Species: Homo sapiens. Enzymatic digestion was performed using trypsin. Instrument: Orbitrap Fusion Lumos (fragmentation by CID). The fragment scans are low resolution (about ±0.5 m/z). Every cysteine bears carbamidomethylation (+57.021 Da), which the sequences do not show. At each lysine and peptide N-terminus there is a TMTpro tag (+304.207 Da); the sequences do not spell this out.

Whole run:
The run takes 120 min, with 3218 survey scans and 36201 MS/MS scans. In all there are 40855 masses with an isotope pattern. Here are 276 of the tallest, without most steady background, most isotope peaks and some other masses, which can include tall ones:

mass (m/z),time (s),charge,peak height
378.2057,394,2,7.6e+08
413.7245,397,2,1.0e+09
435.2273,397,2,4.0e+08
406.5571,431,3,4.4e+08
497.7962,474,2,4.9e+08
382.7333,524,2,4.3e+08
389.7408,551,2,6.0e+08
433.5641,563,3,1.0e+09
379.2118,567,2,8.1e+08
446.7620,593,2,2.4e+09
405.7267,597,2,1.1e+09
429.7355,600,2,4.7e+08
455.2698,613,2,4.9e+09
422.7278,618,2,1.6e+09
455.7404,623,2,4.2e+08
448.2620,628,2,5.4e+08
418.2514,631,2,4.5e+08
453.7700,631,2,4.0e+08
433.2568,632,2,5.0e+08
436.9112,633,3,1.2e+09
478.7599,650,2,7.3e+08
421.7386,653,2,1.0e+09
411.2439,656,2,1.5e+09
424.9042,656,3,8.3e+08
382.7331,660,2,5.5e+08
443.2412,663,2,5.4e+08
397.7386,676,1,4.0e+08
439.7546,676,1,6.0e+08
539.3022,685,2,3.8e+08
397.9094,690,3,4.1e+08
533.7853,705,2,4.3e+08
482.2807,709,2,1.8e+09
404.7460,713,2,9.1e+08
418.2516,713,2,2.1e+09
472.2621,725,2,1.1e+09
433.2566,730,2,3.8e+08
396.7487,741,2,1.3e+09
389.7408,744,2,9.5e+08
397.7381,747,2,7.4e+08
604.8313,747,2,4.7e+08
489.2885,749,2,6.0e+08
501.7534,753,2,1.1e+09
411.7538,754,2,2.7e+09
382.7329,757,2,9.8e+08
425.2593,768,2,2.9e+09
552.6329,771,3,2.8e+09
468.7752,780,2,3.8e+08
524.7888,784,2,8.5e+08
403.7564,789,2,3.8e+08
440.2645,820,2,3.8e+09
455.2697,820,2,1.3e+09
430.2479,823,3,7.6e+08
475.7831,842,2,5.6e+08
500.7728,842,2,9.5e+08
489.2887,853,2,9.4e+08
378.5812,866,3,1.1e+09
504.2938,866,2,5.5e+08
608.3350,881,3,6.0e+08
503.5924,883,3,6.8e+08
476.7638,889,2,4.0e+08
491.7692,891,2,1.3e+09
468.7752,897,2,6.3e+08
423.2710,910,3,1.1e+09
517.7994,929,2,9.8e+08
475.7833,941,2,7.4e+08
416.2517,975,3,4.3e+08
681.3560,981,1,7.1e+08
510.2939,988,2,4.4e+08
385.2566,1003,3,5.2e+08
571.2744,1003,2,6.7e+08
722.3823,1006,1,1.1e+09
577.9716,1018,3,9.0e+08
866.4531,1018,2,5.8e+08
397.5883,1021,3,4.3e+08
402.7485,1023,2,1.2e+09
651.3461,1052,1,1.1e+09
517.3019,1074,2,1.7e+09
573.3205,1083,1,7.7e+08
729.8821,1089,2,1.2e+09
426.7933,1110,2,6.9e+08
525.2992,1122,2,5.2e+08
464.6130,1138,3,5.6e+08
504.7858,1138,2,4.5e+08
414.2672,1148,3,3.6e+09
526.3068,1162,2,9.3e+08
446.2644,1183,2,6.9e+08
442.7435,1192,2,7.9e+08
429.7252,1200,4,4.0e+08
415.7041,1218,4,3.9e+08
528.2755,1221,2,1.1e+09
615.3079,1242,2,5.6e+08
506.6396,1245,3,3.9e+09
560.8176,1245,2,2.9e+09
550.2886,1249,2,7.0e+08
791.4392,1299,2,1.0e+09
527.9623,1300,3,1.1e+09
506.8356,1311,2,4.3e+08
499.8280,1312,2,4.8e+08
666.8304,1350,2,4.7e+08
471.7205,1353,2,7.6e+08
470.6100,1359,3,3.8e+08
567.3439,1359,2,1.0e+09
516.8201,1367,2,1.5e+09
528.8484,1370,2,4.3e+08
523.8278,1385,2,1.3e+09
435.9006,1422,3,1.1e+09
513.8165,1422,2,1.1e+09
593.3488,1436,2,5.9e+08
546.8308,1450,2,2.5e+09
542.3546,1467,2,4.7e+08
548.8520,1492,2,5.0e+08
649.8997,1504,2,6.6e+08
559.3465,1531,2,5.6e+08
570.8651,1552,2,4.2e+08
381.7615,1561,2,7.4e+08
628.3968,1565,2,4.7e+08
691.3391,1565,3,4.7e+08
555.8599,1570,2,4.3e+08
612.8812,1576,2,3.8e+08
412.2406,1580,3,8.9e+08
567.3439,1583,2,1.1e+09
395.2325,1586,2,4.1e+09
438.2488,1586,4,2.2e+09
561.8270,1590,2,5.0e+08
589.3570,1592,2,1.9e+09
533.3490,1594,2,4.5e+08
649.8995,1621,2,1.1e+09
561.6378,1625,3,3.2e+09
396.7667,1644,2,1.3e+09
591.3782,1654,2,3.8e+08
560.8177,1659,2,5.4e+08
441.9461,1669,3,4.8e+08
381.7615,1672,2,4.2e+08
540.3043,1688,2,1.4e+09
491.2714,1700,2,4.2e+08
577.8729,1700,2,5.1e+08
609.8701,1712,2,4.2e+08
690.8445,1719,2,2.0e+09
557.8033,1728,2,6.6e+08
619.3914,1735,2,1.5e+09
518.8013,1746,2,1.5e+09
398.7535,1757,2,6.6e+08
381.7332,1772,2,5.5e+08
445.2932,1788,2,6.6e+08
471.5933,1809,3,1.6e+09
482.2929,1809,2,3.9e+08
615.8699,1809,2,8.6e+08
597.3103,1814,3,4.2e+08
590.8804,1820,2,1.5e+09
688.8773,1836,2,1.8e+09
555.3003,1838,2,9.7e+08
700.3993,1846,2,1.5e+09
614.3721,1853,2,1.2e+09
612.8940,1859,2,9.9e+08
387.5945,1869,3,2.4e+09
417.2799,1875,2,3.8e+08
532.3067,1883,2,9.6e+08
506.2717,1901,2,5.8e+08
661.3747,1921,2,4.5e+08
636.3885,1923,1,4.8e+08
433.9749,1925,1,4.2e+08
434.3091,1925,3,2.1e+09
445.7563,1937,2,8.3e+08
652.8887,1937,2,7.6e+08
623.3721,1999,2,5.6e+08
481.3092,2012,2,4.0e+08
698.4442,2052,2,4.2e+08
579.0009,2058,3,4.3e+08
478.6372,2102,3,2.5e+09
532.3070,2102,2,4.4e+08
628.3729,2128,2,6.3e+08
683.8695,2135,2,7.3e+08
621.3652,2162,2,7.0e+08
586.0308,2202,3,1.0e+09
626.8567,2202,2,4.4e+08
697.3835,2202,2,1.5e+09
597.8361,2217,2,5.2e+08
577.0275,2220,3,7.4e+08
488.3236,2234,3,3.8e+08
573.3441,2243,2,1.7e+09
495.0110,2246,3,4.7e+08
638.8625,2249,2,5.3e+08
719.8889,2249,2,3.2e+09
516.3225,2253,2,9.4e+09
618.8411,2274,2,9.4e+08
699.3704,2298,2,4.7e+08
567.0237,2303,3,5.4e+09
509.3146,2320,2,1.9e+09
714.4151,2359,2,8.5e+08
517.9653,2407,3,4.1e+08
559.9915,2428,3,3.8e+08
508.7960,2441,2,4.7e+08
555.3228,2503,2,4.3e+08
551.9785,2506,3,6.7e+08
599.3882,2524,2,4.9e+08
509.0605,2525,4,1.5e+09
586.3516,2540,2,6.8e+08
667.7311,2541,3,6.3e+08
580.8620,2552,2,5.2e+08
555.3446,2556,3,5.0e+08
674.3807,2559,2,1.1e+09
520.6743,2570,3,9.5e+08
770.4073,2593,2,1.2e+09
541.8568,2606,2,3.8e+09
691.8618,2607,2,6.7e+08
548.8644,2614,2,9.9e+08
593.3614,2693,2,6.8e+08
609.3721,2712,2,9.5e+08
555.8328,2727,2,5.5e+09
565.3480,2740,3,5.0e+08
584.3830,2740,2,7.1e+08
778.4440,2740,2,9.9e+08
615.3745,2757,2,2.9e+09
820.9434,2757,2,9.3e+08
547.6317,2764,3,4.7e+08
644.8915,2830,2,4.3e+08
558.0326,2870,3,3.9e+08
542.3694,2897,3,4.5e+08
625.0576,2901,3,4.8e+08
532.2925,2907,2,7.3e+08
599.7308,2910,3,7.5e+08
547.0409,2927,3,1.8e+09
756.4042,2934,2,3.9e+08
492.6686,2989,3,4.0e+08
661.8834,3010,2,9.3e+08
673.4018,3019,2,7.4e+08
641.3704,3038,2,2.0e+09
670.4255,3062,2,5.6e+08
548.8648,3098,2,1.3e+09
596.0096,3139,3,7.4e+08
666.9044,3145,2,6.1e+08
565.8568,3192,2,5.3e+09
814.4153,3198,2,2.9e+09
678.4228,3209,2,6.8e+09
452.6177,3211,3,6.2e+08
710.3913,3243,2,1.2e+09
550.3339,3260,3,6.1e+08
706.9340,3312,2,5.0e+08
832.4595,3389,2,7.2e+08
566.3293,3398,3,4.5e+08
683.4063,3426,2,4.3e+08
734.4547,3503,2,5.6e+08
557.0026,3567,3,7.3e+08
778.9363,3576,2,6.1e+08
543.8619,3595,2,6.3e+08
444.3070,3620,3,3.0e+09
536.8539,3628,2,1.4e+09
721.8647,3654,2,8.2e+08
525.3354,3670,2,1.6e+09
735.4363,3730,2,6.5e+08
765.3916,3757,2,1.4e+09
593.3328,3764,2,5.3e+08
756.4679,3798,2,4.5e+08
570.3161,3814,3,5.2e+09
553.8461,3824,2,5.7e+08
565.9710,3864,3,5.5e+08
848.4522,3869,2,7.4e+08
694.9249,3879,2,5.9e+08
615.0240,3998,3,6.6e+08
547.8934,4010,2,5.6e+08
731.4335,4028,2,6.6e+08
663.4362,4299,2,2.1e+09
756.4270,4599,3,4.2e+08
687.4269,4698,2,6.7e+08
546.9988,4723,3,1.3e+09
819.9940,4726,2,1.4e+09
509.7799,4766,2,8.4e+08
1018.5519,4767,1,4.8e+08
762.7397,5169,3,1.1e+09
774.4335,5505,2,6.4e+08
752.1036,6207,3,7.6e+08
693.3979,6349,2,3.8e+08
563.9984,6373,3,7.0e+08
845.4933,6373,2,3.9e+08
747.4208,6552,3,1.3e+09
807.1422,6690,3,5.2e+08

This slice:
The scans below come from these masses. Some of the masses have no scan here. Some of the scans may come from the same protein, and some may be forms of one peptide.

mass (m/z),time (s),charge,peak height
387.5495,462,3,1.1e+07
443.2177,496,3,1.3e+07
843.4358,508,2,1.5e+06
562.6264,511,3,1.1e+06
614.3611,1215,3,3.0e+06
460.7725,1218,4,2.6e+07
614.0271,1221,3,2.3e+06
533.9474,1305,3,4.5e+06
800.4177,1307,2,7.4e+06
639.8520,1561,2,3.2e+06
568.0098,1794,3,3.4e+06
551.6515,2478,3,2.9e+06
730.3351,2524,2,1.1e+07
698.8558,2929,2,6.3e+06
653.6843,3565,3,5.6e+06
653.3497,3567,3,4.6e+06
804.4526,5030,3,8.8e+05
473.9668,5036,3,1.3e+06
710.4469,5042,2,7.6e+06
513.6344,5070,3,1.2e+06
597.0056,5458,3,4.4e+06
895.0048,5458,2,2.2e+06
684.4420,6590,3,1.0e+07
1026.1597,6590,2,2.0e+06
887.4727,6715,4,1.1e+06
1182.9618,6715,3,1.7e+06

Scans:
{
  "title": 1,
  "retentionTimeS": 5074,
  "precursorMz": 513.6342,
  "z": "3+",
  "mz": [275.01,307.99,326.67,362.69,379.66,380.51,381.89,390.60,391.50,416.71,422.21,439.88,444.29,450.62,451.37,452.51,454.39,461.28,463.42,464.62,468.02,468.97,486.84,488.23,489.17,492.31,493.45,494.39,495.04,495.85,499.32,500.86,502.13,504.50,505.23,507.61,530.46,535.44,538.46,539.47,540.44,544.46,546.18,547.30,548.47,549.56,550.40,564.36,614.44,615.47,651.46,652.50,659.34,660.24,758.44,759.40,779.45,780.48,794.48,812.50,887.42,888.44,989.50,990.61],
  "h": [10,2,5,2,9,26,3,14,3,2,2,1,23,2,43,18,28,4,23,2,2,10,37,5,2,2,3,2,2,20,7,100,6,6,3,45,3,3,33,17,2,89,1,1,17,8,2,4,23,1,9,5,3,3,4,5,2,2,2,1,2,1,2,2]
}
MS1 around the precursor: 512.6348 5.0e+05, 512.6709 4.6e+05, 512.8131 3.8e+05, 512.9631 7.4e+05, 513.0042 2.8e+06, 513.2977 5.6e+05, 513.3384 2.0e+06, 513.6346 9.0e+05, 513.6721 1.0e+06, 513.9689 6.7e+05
Plausible peptides: {"FISYCLK": "98%"}
Protein: Mitotic checkpoint serine/threonine-protein kinase BUB1 (BUB1, O43683)
Assigned peaks: 444.29 y4^2, 451.37 y1, 507.61 prec-H2O^3, 544.46 y6^2, 564.36 y2

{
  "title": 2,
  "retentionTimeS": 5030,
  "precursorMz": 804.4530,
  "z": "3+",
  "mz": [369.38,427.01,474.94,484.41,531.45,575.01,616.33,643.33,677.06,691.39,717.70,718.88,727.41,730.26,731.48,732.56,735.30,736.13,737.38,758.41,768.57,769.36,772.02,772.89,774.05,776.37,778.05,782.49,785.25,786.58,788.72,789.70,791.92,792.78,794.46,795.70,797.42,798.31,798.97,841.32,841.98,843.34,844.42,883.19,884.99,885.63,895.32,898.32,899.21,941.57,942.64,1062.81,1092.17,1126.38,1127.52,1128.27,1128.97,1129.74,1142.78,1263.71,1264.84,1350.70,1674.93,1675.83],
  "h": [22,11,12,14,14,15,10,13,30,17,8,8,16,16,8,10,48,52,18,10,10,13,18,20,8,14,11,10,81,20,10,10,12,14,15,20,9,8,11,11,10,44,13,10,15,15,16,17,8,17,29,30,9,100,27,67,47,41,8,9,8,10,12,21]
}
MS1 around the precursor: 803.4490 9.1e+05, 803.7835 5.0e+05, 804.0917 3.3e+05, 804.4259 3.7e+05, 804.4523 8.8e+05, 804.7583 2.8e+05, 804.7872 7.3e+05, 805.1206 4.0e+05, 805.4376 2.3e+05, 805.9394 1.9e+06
Plausible peptides: {"KPNISGFTDISPEELR": "99%"}
Protein: Nucleoporin NUP42 (NUP42, O15504)
Assigned peaks: 369.38 b1^2, 474.94 b3^2, 531.45 b4^2, 575.01 b5^2, 643.33 y5, 677.06 b7^2, 727.41 b8^2, 730.26 y6, 732.56 y13^2, 785.25 b9^2, 789.70 y14^2, 841.32 b10^2, 843.34 y7, 844.42 y7 isotope, 884.99 b11^2, 1062.81 b14^2, 1263.71 y11, 1264.84 y11 isotope, 1350.70 y12, 1674.93 y15

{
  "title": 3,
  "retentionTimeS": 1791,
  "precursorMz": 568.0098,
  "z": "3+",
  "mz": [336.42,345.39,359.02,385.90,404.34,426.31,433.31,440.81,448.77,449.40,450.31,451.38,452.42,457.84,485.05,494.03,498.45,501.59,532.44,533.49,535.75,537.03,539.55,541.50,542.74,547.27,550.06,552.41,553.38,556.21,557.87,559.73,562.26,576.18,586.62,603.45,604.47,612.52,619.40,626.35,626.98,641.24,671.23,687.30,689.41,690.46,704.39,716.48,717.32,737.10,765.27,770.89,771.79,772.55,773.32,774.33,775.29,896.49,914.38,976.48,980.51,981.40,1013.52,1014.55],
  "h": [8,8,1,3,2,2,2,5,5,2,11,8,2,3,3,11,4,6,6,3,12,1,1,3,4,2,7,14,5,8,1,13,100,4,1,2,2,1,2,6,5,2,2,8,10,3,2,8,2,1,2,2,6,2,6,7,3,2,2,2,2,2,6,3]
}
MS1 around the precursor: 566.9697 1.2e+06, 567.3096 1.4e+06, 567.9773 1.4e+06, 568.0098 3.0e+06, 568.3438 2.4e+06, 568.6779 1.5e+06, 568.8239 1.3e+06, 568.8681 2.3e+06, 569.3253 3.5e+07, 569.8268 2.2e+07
Plausible peptides: {"VQPSPTVHTK": "99%"}
Protein: Mitotic checkpoint serine/threonine-protein kinase BUB1 (BUB1, O43683)
Assigned peaks: 345.39 y3^2, 404.34 b1, 457.84 b6^2, 494.03 y6^2, 532.44 b2, 533.49 b2 isotope, 552.41 y2, 553.38 y2 isotope, 562.26 prec-H2O^3, 626.35 b9^2, 689.41 y3, 690.46 y3 isotope, 716.48 b4, 717.32 b4 isotope

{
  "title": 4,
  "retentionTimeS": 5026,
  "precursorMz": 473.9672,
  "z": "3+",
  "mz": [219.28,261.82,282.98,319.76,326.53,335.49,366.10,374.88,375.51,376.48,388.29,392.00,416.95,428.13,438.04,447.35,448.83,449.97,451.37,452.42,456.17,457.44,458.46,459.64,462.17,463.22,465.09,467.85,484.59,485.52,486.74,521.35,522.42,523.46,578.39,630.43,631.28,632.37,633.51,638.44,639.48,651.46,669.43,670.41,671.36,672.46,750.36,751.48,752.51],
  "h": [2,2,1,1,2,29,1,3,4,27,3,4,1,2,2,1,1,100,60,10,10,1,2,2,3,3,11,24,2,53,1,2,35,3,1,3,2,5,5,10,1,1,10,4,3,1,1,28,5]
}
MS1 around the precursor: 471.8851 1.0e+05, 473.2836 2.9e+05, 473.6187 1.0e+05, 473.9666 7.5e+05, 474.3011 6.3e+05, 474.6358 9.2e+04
Plausible peptides: {"AVYIFAK": "99%"}
Protein: Glutathione S-transferase theta-2B (GSTT2B, P0CG30) (or a close relative)
Assigned peaks: 335.49 y3^2, 376.48 b4^2, 392.00 y4^2, 449.97 b5^2, 451.37 y1, 452.42 y1 isotope, 485.52 b6^2, 522.42 y2, 523.46 y2 isotope, 638.44 b3, 639.48 b3 isotope, 669.43 y3, 670.41 y3 isotope, 751.48 b4, 752.51 b4 isotope

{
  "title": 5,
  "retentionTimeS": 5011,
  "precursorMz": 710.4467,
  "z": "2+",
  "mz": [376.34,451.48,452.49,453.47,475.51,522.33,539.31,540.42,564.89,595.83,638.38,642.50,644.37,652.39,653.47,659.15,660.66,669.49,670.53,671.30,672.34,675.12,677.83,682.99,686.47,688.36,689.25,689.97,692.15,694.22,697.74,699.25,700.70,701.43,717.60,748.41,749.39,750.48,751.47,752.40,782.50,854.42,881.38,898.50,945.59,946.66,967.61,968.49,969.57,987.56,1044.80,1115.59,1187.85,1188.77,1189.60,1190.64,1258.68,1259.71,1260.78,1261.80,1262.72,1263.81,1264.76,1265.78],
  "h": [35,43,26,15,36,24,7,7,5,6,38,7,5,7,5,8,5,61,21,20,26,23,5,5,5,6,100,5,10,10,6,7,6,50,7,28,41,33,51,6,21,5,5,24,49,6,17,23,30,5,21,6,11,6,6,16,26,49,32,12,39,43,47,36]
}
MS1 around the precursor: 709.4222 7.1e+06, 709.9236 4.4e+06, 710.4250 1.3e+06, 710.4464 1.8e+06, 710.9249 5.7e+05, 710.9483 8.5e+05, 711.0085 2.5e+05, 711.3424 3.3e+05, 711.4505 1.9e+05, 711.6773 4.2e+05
Same neutral mass as scan 4, in a different charge state and at about the same time. Shared peaks include scan 4's b3, b4, y1, y2 and y3.
Plausible peptides: {"AVYIFAK": "99%"}
Protein: Glutathione S-transferase theta-2B (GSTT2B, P0CG30) (or a close relative)
Assigned peaks: 376.34 b1, 451.48 y1, 475.51 b2, 522.33 y2, 638.38 b3, 652.39 y3-NH3, 669.49 y3, 670.53 y3 isotope, 701.43 prec-H2O^2, 751.47 b4, 752.40 b4 isotope, 782.50 y4, 898.50 b5, 945.59 y5, 946.66 y5 isotope, 969.57 b6, 1044.80 y6

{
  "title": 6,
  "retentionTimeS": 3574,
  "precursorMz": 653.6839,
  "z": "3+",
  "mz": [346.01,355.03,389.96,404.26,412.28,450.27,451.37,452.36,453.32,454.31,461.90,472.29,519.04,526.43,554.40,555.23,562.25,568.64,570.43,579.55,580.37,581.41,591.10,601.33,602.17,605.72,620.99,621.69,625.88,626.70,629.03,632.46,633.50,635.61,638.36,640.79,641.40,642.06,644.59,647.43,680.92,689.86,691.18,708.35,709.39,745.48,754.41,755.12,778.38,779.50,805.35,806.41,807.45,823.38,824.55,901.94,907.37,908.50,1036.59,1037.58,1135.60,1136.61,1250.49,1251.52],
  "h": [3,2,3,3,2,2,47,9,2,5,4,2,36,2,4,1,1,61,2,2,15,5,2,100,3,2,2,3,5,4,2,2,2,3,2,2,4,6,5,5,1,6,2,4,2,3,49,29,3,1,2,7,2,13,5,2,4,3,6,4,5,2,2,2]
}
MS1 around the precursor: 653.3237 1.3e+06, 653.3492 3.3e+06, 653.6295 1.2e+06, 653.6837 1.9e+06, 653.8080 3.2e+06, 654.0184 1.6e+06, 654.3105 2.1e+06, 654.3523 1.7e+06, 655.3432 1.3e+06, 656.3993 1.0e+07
Plausible peptides: {"VNPYEEVDQEK via the M+1 peak": "99%"}
Protein: Mitochondrial genome maintenance exonuclease 1 (MGME1, Q9BQP7)
Assigned peaks: 404.26 b1, 412.28 y4^2, 451.37 y1, 452.36 y1 isotope, 454.31 b5^2, 461.90 y5^2, 519.04 b6^2, 526.43 y6^2, 568.64 b7^2, 580.37 y2, 581.41 y2 isotope, 625.88 b8^2, 689.86 b9^2, 708.35 y3, 709.39 y3 isotope, 754.41 b10^2, 778.38 b4, 779.50 b4 isotope, 806.41 y4-NH3, 807.45 y4-NH3 isotope, 823.38 y4, 824.55 y4 isotope, 907.37 b5, 1036.59 b6, 1037.58 b6 isotope, 1135.60 b7, 1136.61 b7 isotope, 1250.49 b8, 1251.52 b8 isotope

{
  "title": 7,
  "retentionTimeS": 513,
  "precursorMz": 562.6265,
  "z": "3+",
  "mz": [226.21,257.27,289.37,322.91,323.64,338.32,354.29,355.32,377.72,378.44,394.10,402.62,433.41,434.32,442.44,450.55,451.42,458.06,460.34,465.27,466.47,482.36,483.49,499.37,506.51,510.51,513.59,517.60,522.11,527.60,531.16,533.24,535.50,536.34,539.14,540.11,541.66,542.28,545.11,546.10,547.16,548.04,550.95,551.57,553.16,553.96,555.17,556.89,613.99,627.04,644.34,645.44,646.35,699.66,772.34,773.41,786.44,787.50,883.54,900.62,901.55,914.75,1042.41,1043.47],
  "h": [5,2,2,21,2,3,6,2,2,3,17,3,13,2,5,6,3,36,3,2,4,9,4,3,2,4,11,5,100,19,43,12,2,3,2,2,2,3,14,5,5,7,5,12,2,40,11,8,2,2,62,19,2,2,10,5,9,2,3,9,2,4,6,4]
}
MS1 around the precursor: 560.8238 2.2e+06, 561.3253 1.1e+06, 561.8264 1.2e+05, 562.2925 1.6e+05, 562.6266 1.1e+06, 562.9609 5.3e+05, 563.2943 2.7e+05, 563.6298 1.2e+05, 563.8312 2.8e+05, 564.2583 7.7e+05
Plausible peptides: {"QQPQQQPSGNNR": "99%"}
Protein: Nucleoporin NUP42 (NUP42, O15504)
Assigned peaks: 322.91 y6^2, 433.41 b1, 434.32 b1 isotope, 458.06 b5^2, 460.34 y4, 522.11 b6^2, 533.24 a2, 547.16 y5, 556.89 prec-H2O^3, 644.34 y6, 645.44 y6 isotope, 772.34 y7, 773.41 y7 isotope, 786.44 b4, 787.50 b4 isotope, 900.62 y8, 901.55 y8 isotope, 1042.41 b6, 1043.47 b6 isotope

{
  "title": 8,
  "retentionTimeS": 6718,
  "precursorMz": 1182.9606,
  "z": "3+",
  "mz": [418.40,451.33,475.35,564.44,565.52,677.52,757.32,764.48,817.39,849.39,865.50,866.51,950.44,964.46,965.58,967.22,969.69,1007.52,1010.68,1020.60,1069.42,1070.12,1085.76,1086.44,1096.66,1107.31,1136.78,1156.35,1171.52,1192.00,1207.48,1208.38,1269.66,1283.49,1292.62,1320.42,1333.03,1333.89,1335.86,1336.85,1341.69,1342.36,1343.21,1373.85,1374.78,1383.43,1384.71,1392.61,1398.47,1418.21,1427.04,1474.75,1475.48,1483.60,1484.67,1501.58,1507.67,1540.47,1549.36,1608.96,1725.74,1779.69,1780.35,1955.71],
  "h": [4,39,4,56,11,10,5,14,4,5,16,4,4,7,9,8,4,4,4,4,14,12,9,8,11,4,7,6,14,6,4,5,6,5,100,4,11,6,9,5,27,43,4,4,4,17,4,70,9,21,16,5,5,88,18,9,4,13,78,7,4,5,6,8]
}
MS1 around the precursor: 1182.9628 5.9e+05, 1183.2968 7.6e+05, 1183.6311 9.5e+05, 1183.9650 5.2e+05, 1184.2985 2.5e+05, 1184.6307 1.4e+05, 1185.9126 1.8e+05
Plausible peptides: {"LGTSDATGSLQGDSMTETVAENIVTSILK": "99%"}
Protein: Synemin (SYNM, O15061)
Assigned peaks: 418.40 b1, 451.33 y1, 475.35 b2, 564.44 y2, 565.52 y2 isotope, 677.52 y3, 764.48 y4, 849.39 b6, 865.50 y5, 866.51 y5 isotope, 950.44 b7, 969.69 b17-H2O^2, 1007.52 b8, 1292.62 b23^2, 1335.86 b11, 1336.85 b11 isotope, 1341.69 b24^2, 1373.85 y10-H2O, 1383.43 b25-H2O^2, 1392.61 b25^2 or b12, 1483.60 b27-H2O^2, 1507.67 b13, 1725.74 b15

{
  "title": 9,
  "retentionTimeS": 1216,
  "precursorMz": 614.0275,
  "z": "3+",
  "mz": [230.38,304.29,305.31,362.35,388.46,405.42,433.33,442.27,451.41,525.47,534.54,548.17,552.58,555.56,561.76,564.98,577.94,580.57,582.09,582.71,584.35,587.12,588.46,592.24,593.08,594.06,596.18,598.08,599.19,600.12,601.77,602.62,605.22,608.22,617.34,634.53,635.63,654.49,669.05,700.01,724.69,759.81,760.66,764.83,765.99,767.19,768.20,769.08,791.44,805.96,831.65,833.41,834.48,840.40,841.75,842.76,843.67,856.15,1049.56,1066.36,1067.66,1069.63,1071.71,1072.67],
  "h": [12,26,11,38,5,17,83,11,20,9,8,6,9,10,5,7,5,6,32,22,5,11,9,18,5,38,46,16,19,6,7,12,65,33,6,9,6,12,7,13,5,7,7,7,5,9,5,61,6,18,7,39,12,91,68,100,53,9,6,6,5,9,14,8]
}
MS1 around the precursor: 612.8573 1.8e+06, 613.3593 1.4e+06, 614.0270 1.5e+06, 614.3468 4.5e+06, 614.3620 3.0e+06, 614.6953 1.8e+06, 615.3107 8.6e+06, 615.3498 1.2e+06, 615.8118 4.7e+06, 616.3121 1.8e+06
Plausible peptides: {"HLVHKPSEER": "99%"}
Protein: Ribonucleoside-diphosphate reductase subunit M2 (RRM2, P31350)
Assigned peaks: 304.29 y2, 433.33 y3, 442.27 b1, 525.47 y6^2, 555.56 b2, 594.06 y7^2, 608.22 prec-H2O^3, 617.34 y5, 634.53 y8-H2O^2, 654.49 b3, 700.01 y9^2, 769.08 b8^2, 791.44 b4, 833.41 b9^2, 1049.56 y6

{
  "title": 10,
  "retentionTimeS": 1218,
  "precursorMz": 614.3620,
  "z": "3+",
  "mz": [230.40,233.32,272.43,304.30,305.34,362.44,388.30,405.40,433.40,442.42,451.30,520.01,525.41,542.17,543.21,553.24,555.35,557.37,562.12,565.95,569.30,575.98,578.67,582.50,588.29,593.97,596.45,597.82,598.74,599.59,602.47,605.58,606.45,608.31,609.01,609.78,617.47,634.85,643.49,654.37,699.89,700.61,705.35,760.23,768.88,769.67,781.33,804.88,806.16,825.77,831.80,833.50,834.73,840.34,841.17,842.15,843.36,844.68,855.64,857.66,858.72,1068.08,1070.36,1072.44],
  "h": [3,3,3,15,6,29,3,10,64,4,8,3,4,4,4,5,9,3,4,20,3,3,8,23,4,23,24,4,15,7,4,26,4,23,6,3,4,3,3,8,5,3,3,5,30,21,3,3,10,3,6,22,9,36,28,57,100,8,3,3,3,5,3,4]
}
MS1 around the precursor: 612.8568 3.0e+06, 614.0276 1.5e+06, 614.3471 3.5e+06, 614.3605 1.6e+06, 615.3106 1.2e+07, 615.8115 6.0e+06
Plausible peptides: {"HLVHKPSEER via the M+1 peak": "99%"}
Protein: Ribonucleoside-diphosphate reductase subunit M2 (RRM2, P31350)
Assigned peaks: 304.30 y2, 433.40 y3, 442.42 b1, 525.41 y6^2, 555.35 b2, 593.97 y7^2, 608.31 prec-H2O^3, 617.47 y5, 643.49 y8^2, 654.37 b3, 768.88 b8^2, 833.50 b9^2

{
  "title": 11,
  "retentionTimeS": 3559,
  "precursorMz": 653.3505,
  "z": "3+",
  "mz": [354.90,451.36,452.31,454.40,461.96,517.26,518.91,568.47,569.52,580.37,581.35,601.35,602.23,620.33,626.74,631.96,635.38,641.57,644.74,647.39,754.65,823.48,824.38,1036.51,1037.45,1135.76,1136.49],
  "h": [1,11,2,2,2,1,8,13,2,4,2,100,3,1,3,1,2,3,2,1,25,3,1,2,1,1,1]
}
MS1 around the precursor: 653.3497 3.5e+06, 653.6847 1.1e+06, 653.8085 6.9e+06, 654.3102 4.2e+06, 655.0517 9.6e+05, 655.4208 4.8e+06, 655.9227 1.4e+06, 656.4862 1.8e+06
Plausible peptides: {"VNPYEEVDQEK": "90%"}
Protein: Mitochondrial genome maintenance exonuclease 1 (MGME1, Q9BQP7)
Assigned peaks: 451.36 y1, 452.31 y1 isotope, 454.40 b5^2, 461.96 y5^2, 518.91 b6^2, 568.47 b7^2, 580.37 y2, 581.35 y2 isotope, 754.65 b10^2, 823.48 y4, 824.38 y4 isotope, 1036.51 b6, 1037.45 b6 isotope

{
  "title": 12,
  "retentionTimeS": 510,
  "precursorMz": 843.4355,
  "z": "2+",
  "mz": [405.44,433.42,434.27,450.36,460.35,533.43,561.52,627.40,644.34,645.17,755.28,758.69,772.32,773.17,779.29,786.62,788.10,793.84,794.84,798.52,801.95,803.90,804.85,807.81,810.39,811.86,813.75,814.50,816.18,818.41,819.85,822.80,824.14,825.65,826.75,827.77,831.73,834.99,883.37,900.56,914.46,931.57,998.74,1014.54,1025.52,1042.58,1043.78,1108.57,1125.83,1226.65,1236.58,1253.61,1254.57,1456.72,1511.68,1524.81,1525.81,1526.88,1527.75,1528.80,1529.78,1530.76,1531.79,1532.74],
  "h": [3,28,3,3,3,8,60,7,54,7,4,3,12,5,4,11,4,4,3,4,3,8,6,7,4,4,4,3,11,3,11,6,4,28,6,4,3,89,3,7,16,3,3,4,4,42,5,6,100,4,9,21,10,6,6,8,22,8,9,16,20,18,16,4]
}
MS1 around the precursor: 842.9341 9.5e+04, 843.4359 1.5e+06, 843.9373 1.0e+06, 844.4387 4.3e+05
The same neutral mass as scan 7, at another charge and at about the same time. Shared peaks include scan 7's b1, b4, b6, y4, y6, y7 and y8.
Plausible peptides: {"QQPQQQPSGNNR": "99%"}
Protein: Nucleoporin NUP42 (NUP42, O15504)
Assigned peaks: 405.44 a1, 433.42 b1, 434.27 b1 isotope, 460.35 y4, 533.43 a2, 561.52 b2, 644.34 y6, 645.17 y6 isotope, 755.28 y7-NH3, 772.32 y7, 773.17 y7 isotope, 786.62 b4, 883.37 y8-NH3, 900.56 y8, 914.46 b5, 1025.52 b6-NH3, 1042.58 b6, 1043.78 b6 isotope, 1108.57 y10-NH3, 1125.83 y10, 1226.65 b8, 1236.58 y11-NH3, 1253.61 y11, 1254.57 y11 isotope, 1511.68 b11

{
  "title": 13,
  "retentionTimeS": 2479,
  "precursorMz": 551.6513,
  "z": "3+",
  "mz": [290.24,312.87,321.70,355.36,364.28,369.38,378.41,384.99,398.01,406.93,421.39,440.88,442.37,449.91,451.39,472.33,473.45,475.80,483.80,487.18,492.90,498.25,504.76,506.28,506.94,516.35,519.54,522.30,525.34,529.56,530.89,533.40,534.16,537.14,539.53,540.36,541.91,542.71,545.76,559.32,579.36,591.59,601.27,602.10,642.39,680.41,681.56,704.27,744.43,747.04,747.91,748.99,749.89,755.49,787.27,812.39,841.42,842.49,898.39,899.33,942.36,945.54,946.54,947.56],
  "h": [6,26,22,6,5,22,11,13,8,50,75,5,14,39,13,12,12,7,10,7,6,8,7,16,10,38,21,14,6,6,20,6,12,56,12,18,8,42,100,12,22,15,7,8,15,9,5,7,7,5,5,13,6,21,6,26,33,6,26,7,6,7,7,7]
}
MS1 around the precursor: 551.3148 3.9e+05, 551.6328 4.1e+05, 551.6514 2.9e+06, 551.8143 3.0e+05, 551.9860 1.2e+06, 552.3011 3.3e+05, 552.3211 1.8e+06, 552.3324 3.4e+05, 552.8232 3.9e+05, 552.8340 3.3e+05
Plausible peptides: {"HVTLGPGQSPLSR": "99%"}
Protein: Synemin (SYNM, O15061)
Assigned peaks: 321.70 b3^2, 378.41 b4^2, 406.93 b5^2, 421.39 y8^2, 442.37 b1, 449.91 y9^2, 472.33 y4, 483.80 b7^2, 506.28 y10^2, 545.76 prec-H2O^3, 559.32 y5, 591.59 b9^2, 642.39 b3, 744.43 y7, 755.49 b4, 812.39 b5, 841.42 y8, 842.49 y8 isotope, 898.39 y9, 899.33 y9 isotope

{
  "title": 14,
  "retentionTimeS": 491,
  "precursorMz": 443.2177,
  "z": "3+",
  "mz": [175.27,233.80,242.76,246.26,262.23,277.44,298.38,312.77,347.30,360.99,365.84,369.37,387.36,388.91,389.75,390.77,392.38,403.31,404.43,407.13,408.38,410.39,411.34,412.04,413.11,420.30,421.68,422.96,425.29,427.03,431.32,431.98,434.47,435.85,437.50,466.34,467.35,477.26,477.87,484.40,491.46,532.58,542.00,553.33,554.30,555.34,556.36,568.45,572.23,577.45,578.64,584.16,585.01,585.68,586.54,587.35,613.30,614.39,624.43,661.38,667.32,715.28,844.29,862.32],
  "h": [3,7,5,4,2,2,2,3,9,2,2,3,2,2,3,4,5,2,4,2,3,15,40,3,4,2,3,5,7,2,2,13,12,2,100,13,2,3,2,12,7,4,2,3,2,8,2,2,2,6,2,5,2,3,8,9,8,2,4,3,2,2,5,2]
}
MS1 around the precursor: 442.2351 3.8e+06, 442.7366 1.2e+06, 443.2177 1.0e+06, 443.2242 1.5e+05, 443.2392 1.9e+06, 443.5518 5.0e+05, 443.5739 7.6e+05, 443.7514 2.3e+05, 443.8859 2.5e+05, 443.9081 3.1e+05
Plausible peptides: {"SYCEHTAR": "99%"}
Protein: Transcription initiation factor TFIID subunit 8 (TAF8, Q7Z7C8)
Assigned peaks: 175.27 y1, 242.76 y4^2, 246.26 y2, 347.30 y3, 387.36 y6^2, 392.38 b1, 437.50 prec-H2O^3, 466.34 y4-H2O, 467.35 y4-H2O isotope, 484.40 y4, 491.46 b5^2, 555.34 b2, 556.36 b2 isotope, 577.45 b7^2, 613.30 y5, 614.39 y5 isotope, 715.28 b3

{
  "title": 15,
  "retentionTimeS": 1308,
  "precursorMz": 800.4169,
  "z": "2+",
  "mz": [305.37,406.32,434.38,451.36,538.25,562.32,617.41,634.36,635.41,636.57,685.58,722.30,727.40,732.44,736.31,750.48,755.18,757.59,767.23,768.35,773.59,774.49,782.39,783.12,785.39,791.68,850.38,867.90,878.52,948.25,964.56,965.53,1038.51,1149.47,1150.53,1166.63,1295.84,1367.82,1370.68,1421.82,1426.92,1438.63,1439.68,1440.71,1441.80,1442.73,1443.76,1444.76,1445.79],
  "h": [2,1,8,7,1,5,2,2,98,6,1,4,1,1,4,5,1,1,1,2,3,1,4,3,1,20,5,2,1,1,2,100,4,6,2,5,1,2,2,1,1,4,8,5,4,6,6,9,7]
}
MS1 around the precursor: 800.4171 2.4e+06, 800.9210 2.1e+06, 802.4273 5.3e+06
Plausible peptides: {"EQCQDPSK": "99%"}
Protein: Nicastrin (NCSTN, Q92542)
Assigned peaks: 451.36 y1, 562.32 b2, 617.41 y3-H2O, 635.41 y3, 636.57 y3 isotope, 722.30 b3, 732.44 y4-H2O, 750.48 y4, 791.68 prec-H2O^2, 850.38 b4, 965.53 b5, 1038.51 y6, 1149.47 b7, 1150.53 b7 isotope, 1166.63 y7

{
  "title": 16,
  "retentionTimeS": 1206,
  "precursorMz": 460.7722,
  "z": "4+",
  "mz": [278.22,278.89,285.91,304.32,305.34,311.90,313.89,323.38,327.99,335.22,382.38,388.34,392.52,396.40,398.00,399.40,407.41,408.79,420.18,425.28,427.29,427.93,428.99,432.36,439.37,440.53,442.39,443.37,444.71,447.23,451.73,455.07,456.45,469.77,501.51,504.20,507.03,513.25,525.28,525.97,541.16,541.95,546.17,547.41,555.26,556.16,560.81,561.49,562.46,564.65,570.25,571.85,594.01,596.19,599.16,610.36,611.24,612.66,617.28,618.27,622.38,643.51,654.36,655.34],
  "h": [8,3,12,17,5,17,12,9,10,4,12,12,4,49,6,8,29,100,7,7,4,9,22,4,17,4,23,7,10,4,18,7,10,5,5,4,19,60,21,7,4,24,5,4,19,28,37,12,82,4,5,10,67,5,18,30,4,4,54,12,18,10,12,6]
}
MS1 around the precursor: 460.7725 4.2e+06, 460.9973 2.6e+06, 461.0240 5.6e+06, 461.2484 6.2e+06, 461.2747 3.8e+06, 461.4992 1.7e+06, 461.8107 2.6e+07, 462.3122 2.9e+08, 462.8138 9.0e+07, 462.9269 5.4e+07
Same neutral mass as scan 9, at another charge and at about the same time. The peaks in common include that scan's b1, b2, b3, y2, y5, y6^2 and y7^2.
Plausible peptides: {"HLVHKPSEER": "99%"}
Protein: Ribonucleoside-diphosphate reductase subunit M2 (RRM2, P31350)
Assigned peaks: 278.22 b2^2, 304.32 y2, 327.99 b3^2, 396.40 b4^2 or y7^3, 408.79 b5^3, 442.39 b1, 443.37 b1 isotope, 456.45 prec-H2O^4, 513.25 b8^3, 525.28 y6^2, 555.26 b2, 594.01 y7^2, 617.28 y5, 618.27 y5 isotope, 643.51 y8^2, 654.36 b3, 655.34 b3 isotope

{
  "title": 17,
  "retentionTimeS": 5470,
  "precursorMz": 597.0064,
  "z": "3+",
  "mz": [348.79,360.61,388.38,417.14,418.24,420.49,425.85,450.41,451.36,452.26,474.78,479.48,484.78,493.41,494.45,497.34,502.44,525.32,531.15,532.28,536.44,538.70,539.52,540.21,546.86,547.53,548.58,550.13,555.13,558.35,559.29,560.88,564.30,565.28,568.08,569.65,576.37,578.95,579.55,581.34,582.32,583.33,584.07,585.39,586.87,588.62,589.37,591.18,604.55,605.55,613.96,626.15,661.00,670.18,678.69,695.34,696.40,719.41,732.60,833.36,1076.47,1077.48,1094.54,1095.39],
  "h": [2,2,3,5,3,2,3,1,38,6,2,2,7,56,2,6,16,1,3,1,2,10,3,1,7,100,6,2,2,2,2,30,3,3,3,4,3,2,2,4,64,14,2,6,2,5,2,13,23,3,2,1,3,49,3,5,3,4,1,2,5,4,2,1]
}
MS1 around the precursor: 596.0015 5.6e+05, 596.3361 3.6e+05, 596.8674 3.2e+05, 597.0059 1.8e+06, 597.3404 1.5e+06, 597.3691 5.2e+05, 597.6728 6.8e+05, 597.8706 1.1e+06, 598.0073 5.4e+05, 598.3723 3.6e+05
Plausible peptides: {"LIGMNCTLMK": "99%"}
Protein: Ribonucleoside-diphosphate reductase subunit M2 (RRM2, P31350)
Assigned peaks: 451.36 y1, 452.26 y1 isotope, 497.34 b6^2, 538.70 b7-H2O^2, 547.53 b7^2, 564.30 y2-H2O, 582.32 y2, 583.33 y2 isotope, 591.18 prec-H2O^3, 604.55 b8^2, 670.18 b9^2, 695.34 y3, 696.40 y3 isotope, 719.41 b4, 833.36 b5, 1094.54 b7, 1095.39 b7 isotope

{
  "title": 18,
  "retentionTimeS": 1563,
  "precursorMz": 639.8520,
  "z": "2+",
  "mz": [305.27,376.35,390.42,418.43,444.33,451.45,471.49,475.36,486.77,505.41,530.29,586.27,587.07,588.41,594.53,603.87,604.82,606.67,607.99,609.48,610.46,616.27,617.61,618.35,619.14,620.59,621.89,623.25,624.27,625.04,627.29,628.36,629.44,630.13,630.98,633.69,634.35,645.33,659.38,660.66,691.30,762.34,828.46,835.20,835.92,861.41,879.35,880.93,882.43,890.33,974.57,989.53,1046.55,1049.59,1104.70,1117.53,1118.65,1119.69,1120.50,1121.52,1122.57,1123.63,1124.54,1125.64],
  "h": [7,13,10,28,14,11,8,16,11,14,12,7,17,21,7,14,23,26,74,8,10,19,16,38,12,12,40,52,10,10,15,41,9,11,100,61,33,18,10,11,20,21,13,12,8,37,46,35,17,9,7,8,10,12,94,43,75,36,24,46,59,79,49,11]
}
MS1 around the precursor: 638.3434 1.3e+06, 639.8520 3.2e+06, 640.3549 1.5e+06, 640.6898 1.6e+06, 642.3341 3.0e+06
Plausible peptides: {"LSEQQVDR": "90%"}
Protein: Caspase recruitment domain-containing protein 19 (CARD19, Q96LW7)
Assigned peaks: 390.42 a1, 418.43 b1, 505.41 b2, 616.27 b3-H2O, 627.29 y5-H2O, 630.98 prec-H2O^2, 634.35 b3, 645.33 y5, 762.34 b4, 861.41 y7, 890.33 b5, 989.53 b6, 1104.70 b7

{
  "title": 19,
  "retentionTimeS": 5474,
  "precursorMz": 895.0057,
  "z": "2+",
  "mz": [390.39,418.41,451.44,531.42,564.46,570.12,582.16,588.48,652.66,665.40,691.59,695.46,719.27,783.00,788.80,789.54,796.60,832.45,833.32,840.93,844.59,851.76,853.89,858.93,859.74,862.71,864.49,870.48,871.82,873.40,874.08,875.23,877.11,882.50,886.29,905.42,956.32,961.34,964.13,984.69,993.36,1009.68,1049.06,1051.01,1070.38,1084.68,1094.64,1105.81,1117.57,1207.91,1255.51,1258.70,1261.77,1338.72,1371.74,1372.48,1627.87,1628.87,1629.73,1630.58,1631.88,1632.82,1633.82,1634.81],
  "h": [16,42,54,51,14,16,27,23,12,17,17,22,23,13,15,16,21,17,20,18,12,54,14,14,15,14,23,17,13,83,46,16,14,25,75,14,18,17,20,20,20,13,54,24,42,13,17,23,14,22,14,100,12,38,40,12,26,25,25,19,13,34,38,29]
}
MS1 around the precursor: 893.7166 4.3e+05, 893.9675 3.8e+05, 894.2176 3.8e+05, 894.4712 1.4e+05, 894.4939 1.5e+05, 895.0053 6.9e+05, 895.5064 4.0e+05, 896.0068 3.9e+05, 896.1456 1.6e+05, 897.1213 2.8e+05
The same neutral mass as scan 17, in a different charge state and at about the same time. The peaks in common include scan 17's b4, b7, y1, y2 and y3.
Plausible peptides: {"LIGMNCTLMK": "99%"}
Protein: Ribonucleoside-diphosphate reductase subunit M2 (RRM2, P31350)
Assigned peaks: 390.39 a1, 418.41 b1, 451.44 y1, 531.42 b2, 564.46 y2-H2O, 582.16 y2, 588.48 b3, 691.59 a4, 695.46 y3, 719.27 b4, 796.60 y4, 886.29 prec-H2O^2, 956.32 y5, 993.36 b6, 1070.38 y6, 1094.64 b7, 1258.70 y8, 1338.72 b9, 1371.74 y9

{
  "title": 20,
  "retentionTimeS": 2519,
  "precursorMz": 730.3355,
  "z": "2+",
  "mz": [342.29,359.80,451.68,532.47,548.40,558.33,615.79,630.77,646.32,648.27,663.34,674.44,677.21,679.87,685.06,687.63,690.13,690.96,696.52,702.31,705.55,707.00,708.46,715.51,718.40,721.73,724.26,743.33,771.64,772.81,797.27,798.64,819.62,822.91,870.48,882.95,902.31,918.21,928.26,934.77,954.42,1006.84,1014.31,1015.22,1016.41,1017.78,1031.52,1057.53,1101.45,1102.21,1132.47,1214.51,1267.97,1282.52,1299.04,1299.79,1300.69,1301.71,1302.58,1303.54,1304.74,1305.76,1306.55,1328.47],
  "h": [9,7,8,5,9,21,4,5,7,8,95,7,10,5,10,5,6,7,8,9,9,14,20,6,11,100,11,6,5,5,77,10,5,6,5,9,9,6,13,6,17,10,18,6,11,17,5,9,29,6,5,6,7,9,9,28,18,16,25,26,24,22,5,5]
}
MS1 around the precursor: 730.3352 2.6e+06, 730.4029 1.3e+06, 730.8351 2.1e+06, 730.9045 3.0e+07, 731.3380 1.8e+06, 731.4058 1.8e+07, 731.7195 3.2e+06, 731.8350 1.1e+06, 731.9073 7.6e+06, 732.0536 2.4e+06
Plausible peptides: {"ENDCMFPSR": "95%"}
Protein: Protein O-glucosyltransferase 1 (POGLUT1, Q8NBL1)
Assigned peaks: 342.29 y3-NH3, 548.40 b2, 646.32 b3-NH3, 663.34 b3, 721.73 prec-H2O^2, 797.27 y6, 954.42 b5, 1101.45 b6

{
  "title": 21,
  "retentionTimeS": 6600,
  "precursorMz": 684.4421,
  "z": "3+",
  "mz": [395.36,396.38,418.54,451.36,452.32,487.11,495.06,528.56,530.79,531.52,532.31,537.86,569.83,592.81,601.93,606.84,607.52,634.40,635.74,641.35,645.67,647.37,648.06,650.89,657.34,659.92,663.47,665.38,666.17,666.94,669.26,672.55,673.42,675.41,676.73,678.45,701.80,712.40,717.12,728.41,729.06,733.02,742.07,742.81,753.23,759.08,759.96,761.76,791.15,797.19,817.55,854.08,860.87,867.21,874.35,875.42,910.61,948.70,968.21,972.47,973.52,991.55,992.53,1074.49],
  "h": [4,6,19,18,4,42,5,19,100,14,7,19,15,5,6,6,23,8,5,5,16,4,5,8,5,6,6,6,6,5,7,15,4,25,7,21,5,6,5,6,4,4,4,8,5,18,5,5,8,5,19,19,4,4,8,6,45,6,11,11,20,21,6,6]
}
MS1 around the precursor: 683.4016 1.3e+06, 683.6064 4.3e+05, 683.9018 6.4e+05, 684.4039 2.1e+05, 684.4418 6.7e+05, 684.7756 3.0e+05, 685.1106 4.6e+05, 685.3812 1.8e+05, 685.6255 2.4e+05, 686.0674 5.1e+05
Plausible peptides: {"IPLKPPPLELLNV": "99%"}
Protein: Nucleoporin NUP42 (NUP42, O15504)
Assigned peaks: 418.54 b1, 487.11 a2, 530.79 b4^2, 678.45 prec-H2O^3, 712.40 y10^2, 733.02 b8^2, 817.55 y12^2, 854.08 b10^2, 910.61 b11^2, 991.55 y9, 992.53 y9 isotope

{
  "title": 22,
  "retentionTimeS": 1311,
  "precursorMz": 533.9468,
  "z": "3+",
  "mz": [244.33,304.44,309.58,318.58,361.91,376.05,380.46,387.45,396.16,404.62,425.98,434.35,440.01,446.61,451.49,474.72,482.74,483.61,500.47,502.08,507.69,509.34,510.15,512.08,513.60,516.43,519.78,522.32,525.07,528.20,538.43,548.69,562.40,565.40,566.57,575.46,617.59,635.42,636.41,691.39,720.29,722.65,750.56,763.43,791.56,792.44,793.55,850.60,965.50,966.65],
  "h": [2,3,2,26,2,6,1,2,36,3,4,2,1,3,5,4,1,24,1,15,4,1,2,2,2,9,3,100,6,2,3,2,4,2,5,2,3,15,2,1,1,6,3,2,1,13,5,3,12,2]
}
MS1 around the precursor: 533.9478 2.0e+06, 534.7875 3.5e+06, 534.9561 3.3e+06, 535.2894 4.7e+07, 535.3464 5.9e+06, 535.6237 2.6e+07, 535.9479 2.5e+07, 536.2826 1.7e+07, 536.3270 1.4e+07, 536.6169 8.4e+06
The same neutral mass as scan 15, in a different charge state and at about the same time. Shared peaks include that scan's b2, b3, b4, b5, y1, y3 and y4.
Plausible peptides: {"EQCQDPSK": "99%"}
Protein: Nicastrin (NCSTN, Q92542)
Assigned peaks: 318.58 y3^2, 376.05 y4^2, 425.98 b4^2, 434.35 b1, 451.49 y1, 483.61 b5^2, 528.20 prec-H2O^3, 538.43 y2, 562.40 b2, 617.59 y3-H2O, 635.42 y3, 636.41 y3 isotope, 722.65 b3, 750.56 y4, 850.60 b4, 965.50 b5, 966.65 b5 isotope

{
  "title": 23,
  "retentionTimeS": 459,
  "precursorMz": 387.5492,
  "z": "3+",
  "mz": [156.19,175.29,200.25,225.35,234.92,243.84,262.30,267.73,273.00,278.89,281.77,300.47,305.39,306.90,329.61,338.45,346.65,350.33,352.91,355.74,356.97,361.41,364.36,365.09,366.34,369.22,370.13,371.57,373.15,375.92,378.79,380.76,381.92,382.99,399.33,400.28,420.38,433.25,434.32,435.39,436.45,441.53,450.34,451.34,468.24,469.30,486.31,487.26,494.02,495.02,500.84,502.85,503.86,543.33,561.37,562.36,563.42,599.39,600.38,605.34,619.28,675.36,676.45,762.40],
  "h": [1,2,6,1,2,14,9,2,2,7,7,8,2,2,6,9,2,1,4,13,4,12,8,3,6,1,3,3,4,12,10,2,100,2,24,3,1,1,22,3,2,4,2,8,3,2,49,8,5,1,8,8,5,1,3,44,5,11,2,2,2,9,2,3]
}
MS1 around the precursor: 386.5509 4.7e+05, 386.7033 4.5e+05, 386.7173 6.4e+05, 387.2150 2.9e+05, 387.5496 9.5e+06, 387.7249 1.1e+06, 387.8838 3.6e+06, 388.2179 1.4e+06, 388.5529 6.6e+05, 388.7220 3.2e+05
Plausible peptides: {"EQLSHSR": "95%"}
Protein: Mitochondrial potassium channel (CCDC51, Q96ER9)
Assigned peaks: 175.29 y1, 243.84 y4^2, 262.30 y2, 300.47 y5^2, 338.45 b3^2, 364.36 y6^2, 399.33 y3, 400.28 y3 isotope, 434.32 b1, 435.39 b1 isotope, 450.34 b5^2, 468.24 y4-H2O, 486.31 y4, 487.26 y4 isotope, 494.02 b6^2, 562.36 b2, 563.42 b2 isotope, 599.39 y5, 600.38 y5 isotope, 675.36 b3, 676.45 b3 isotope, 762.40 b4

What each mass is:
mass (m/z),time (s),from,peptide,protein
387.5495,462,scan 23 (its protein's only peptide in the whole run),EQLSHSR,CCDC51 (rests on one peptide)
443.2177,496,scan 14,SYCEHTAR,TAF8
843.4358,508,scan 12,QQPQQQPSGNNR,NUP42
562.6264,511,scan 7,QQPQQQPSGNNR,NUP42
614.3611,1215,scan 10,HLVHKPSEER via the M+1 peak,RRM2
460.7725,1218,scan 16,HLVHKPSEER,RRM2
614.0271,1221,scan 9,HLVHKPSEER,RRM2
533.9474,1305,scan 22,EQCQDPSK,NCSTN
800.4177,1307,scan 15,EQCQDPSK,NCSTN
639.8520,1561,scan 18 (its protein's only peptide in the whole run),LSEQQVDR,CARD19 (rests on one peptide)
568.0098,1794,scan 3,VQPSPTVHTK,BUB1
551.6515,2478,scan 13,HVTLGPGQSPLSR,SYNM
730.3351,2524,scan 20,ENDCMFPSR,POGLUT1
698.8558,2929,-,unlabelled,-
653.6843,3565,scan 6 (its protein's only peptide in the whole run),VNPYEEVDQEK via the M+1 peak,MGME1 (rests on one peptide)
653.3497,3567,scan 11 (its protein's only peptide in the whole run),VNPYEEVDQEK,MGME1 (rests on one peptide)
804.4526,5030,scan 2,KPNISGFTDISPEELR,NUP42
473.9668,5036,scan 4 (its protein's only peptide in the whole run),AVYIFAK,GSTT2B (or a close relative) (rests on one peptide)
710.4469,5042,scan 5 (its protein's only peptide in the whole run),AVYIFAK,GSTT2B (or a close relative) (rests on one peptide)
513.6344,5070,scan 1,FISYCLK,BUB1
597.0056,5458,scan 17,LIGMNCTLMK,RRM2
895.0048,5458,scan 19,LIGMNCTLMK,RRM2
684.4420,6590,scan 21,IPLKPPPLELLNV,NUP42
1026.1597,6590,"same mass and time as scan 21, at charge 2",IPLKPPPLELLNV,NUP42
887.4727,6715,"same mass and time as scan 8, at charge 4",LGTSDATGSLQGDSMTETVAENIVTSILK,SYNM
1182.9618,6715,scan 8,LGTSDATGSLQGDSMTETVAENIVTSILK,SYNM

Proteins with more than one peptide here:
- Scans 1 and 3: 2 peptides of Mitotic checkpoint serine/threonine-protein kinase BUB1 (BUB1, O43683). These scans cover residues 68-74 and 456-465 of its 1085 residues.
- Scans 2, 7, 12 and 21: 3 peptides of Nucleoporin NUP42 (NUP42, O15504). These scans cover residues 33-44, 144-159 and 411-423 of its 423 residues.
- Scans 8 and 13: 2 peptides of Synemin (SYNM, O15061). These scans cover residues 620-648 and 1173-1185 of its 1565 residues.
- Scans 9, 10, 16, 17 and 19: 2 peptides of Ribonucleoside-diphosphate reductase subunit M2 (RRM2, P31350). These scans cover residues 279-288 and 312-321 of its 389 residues.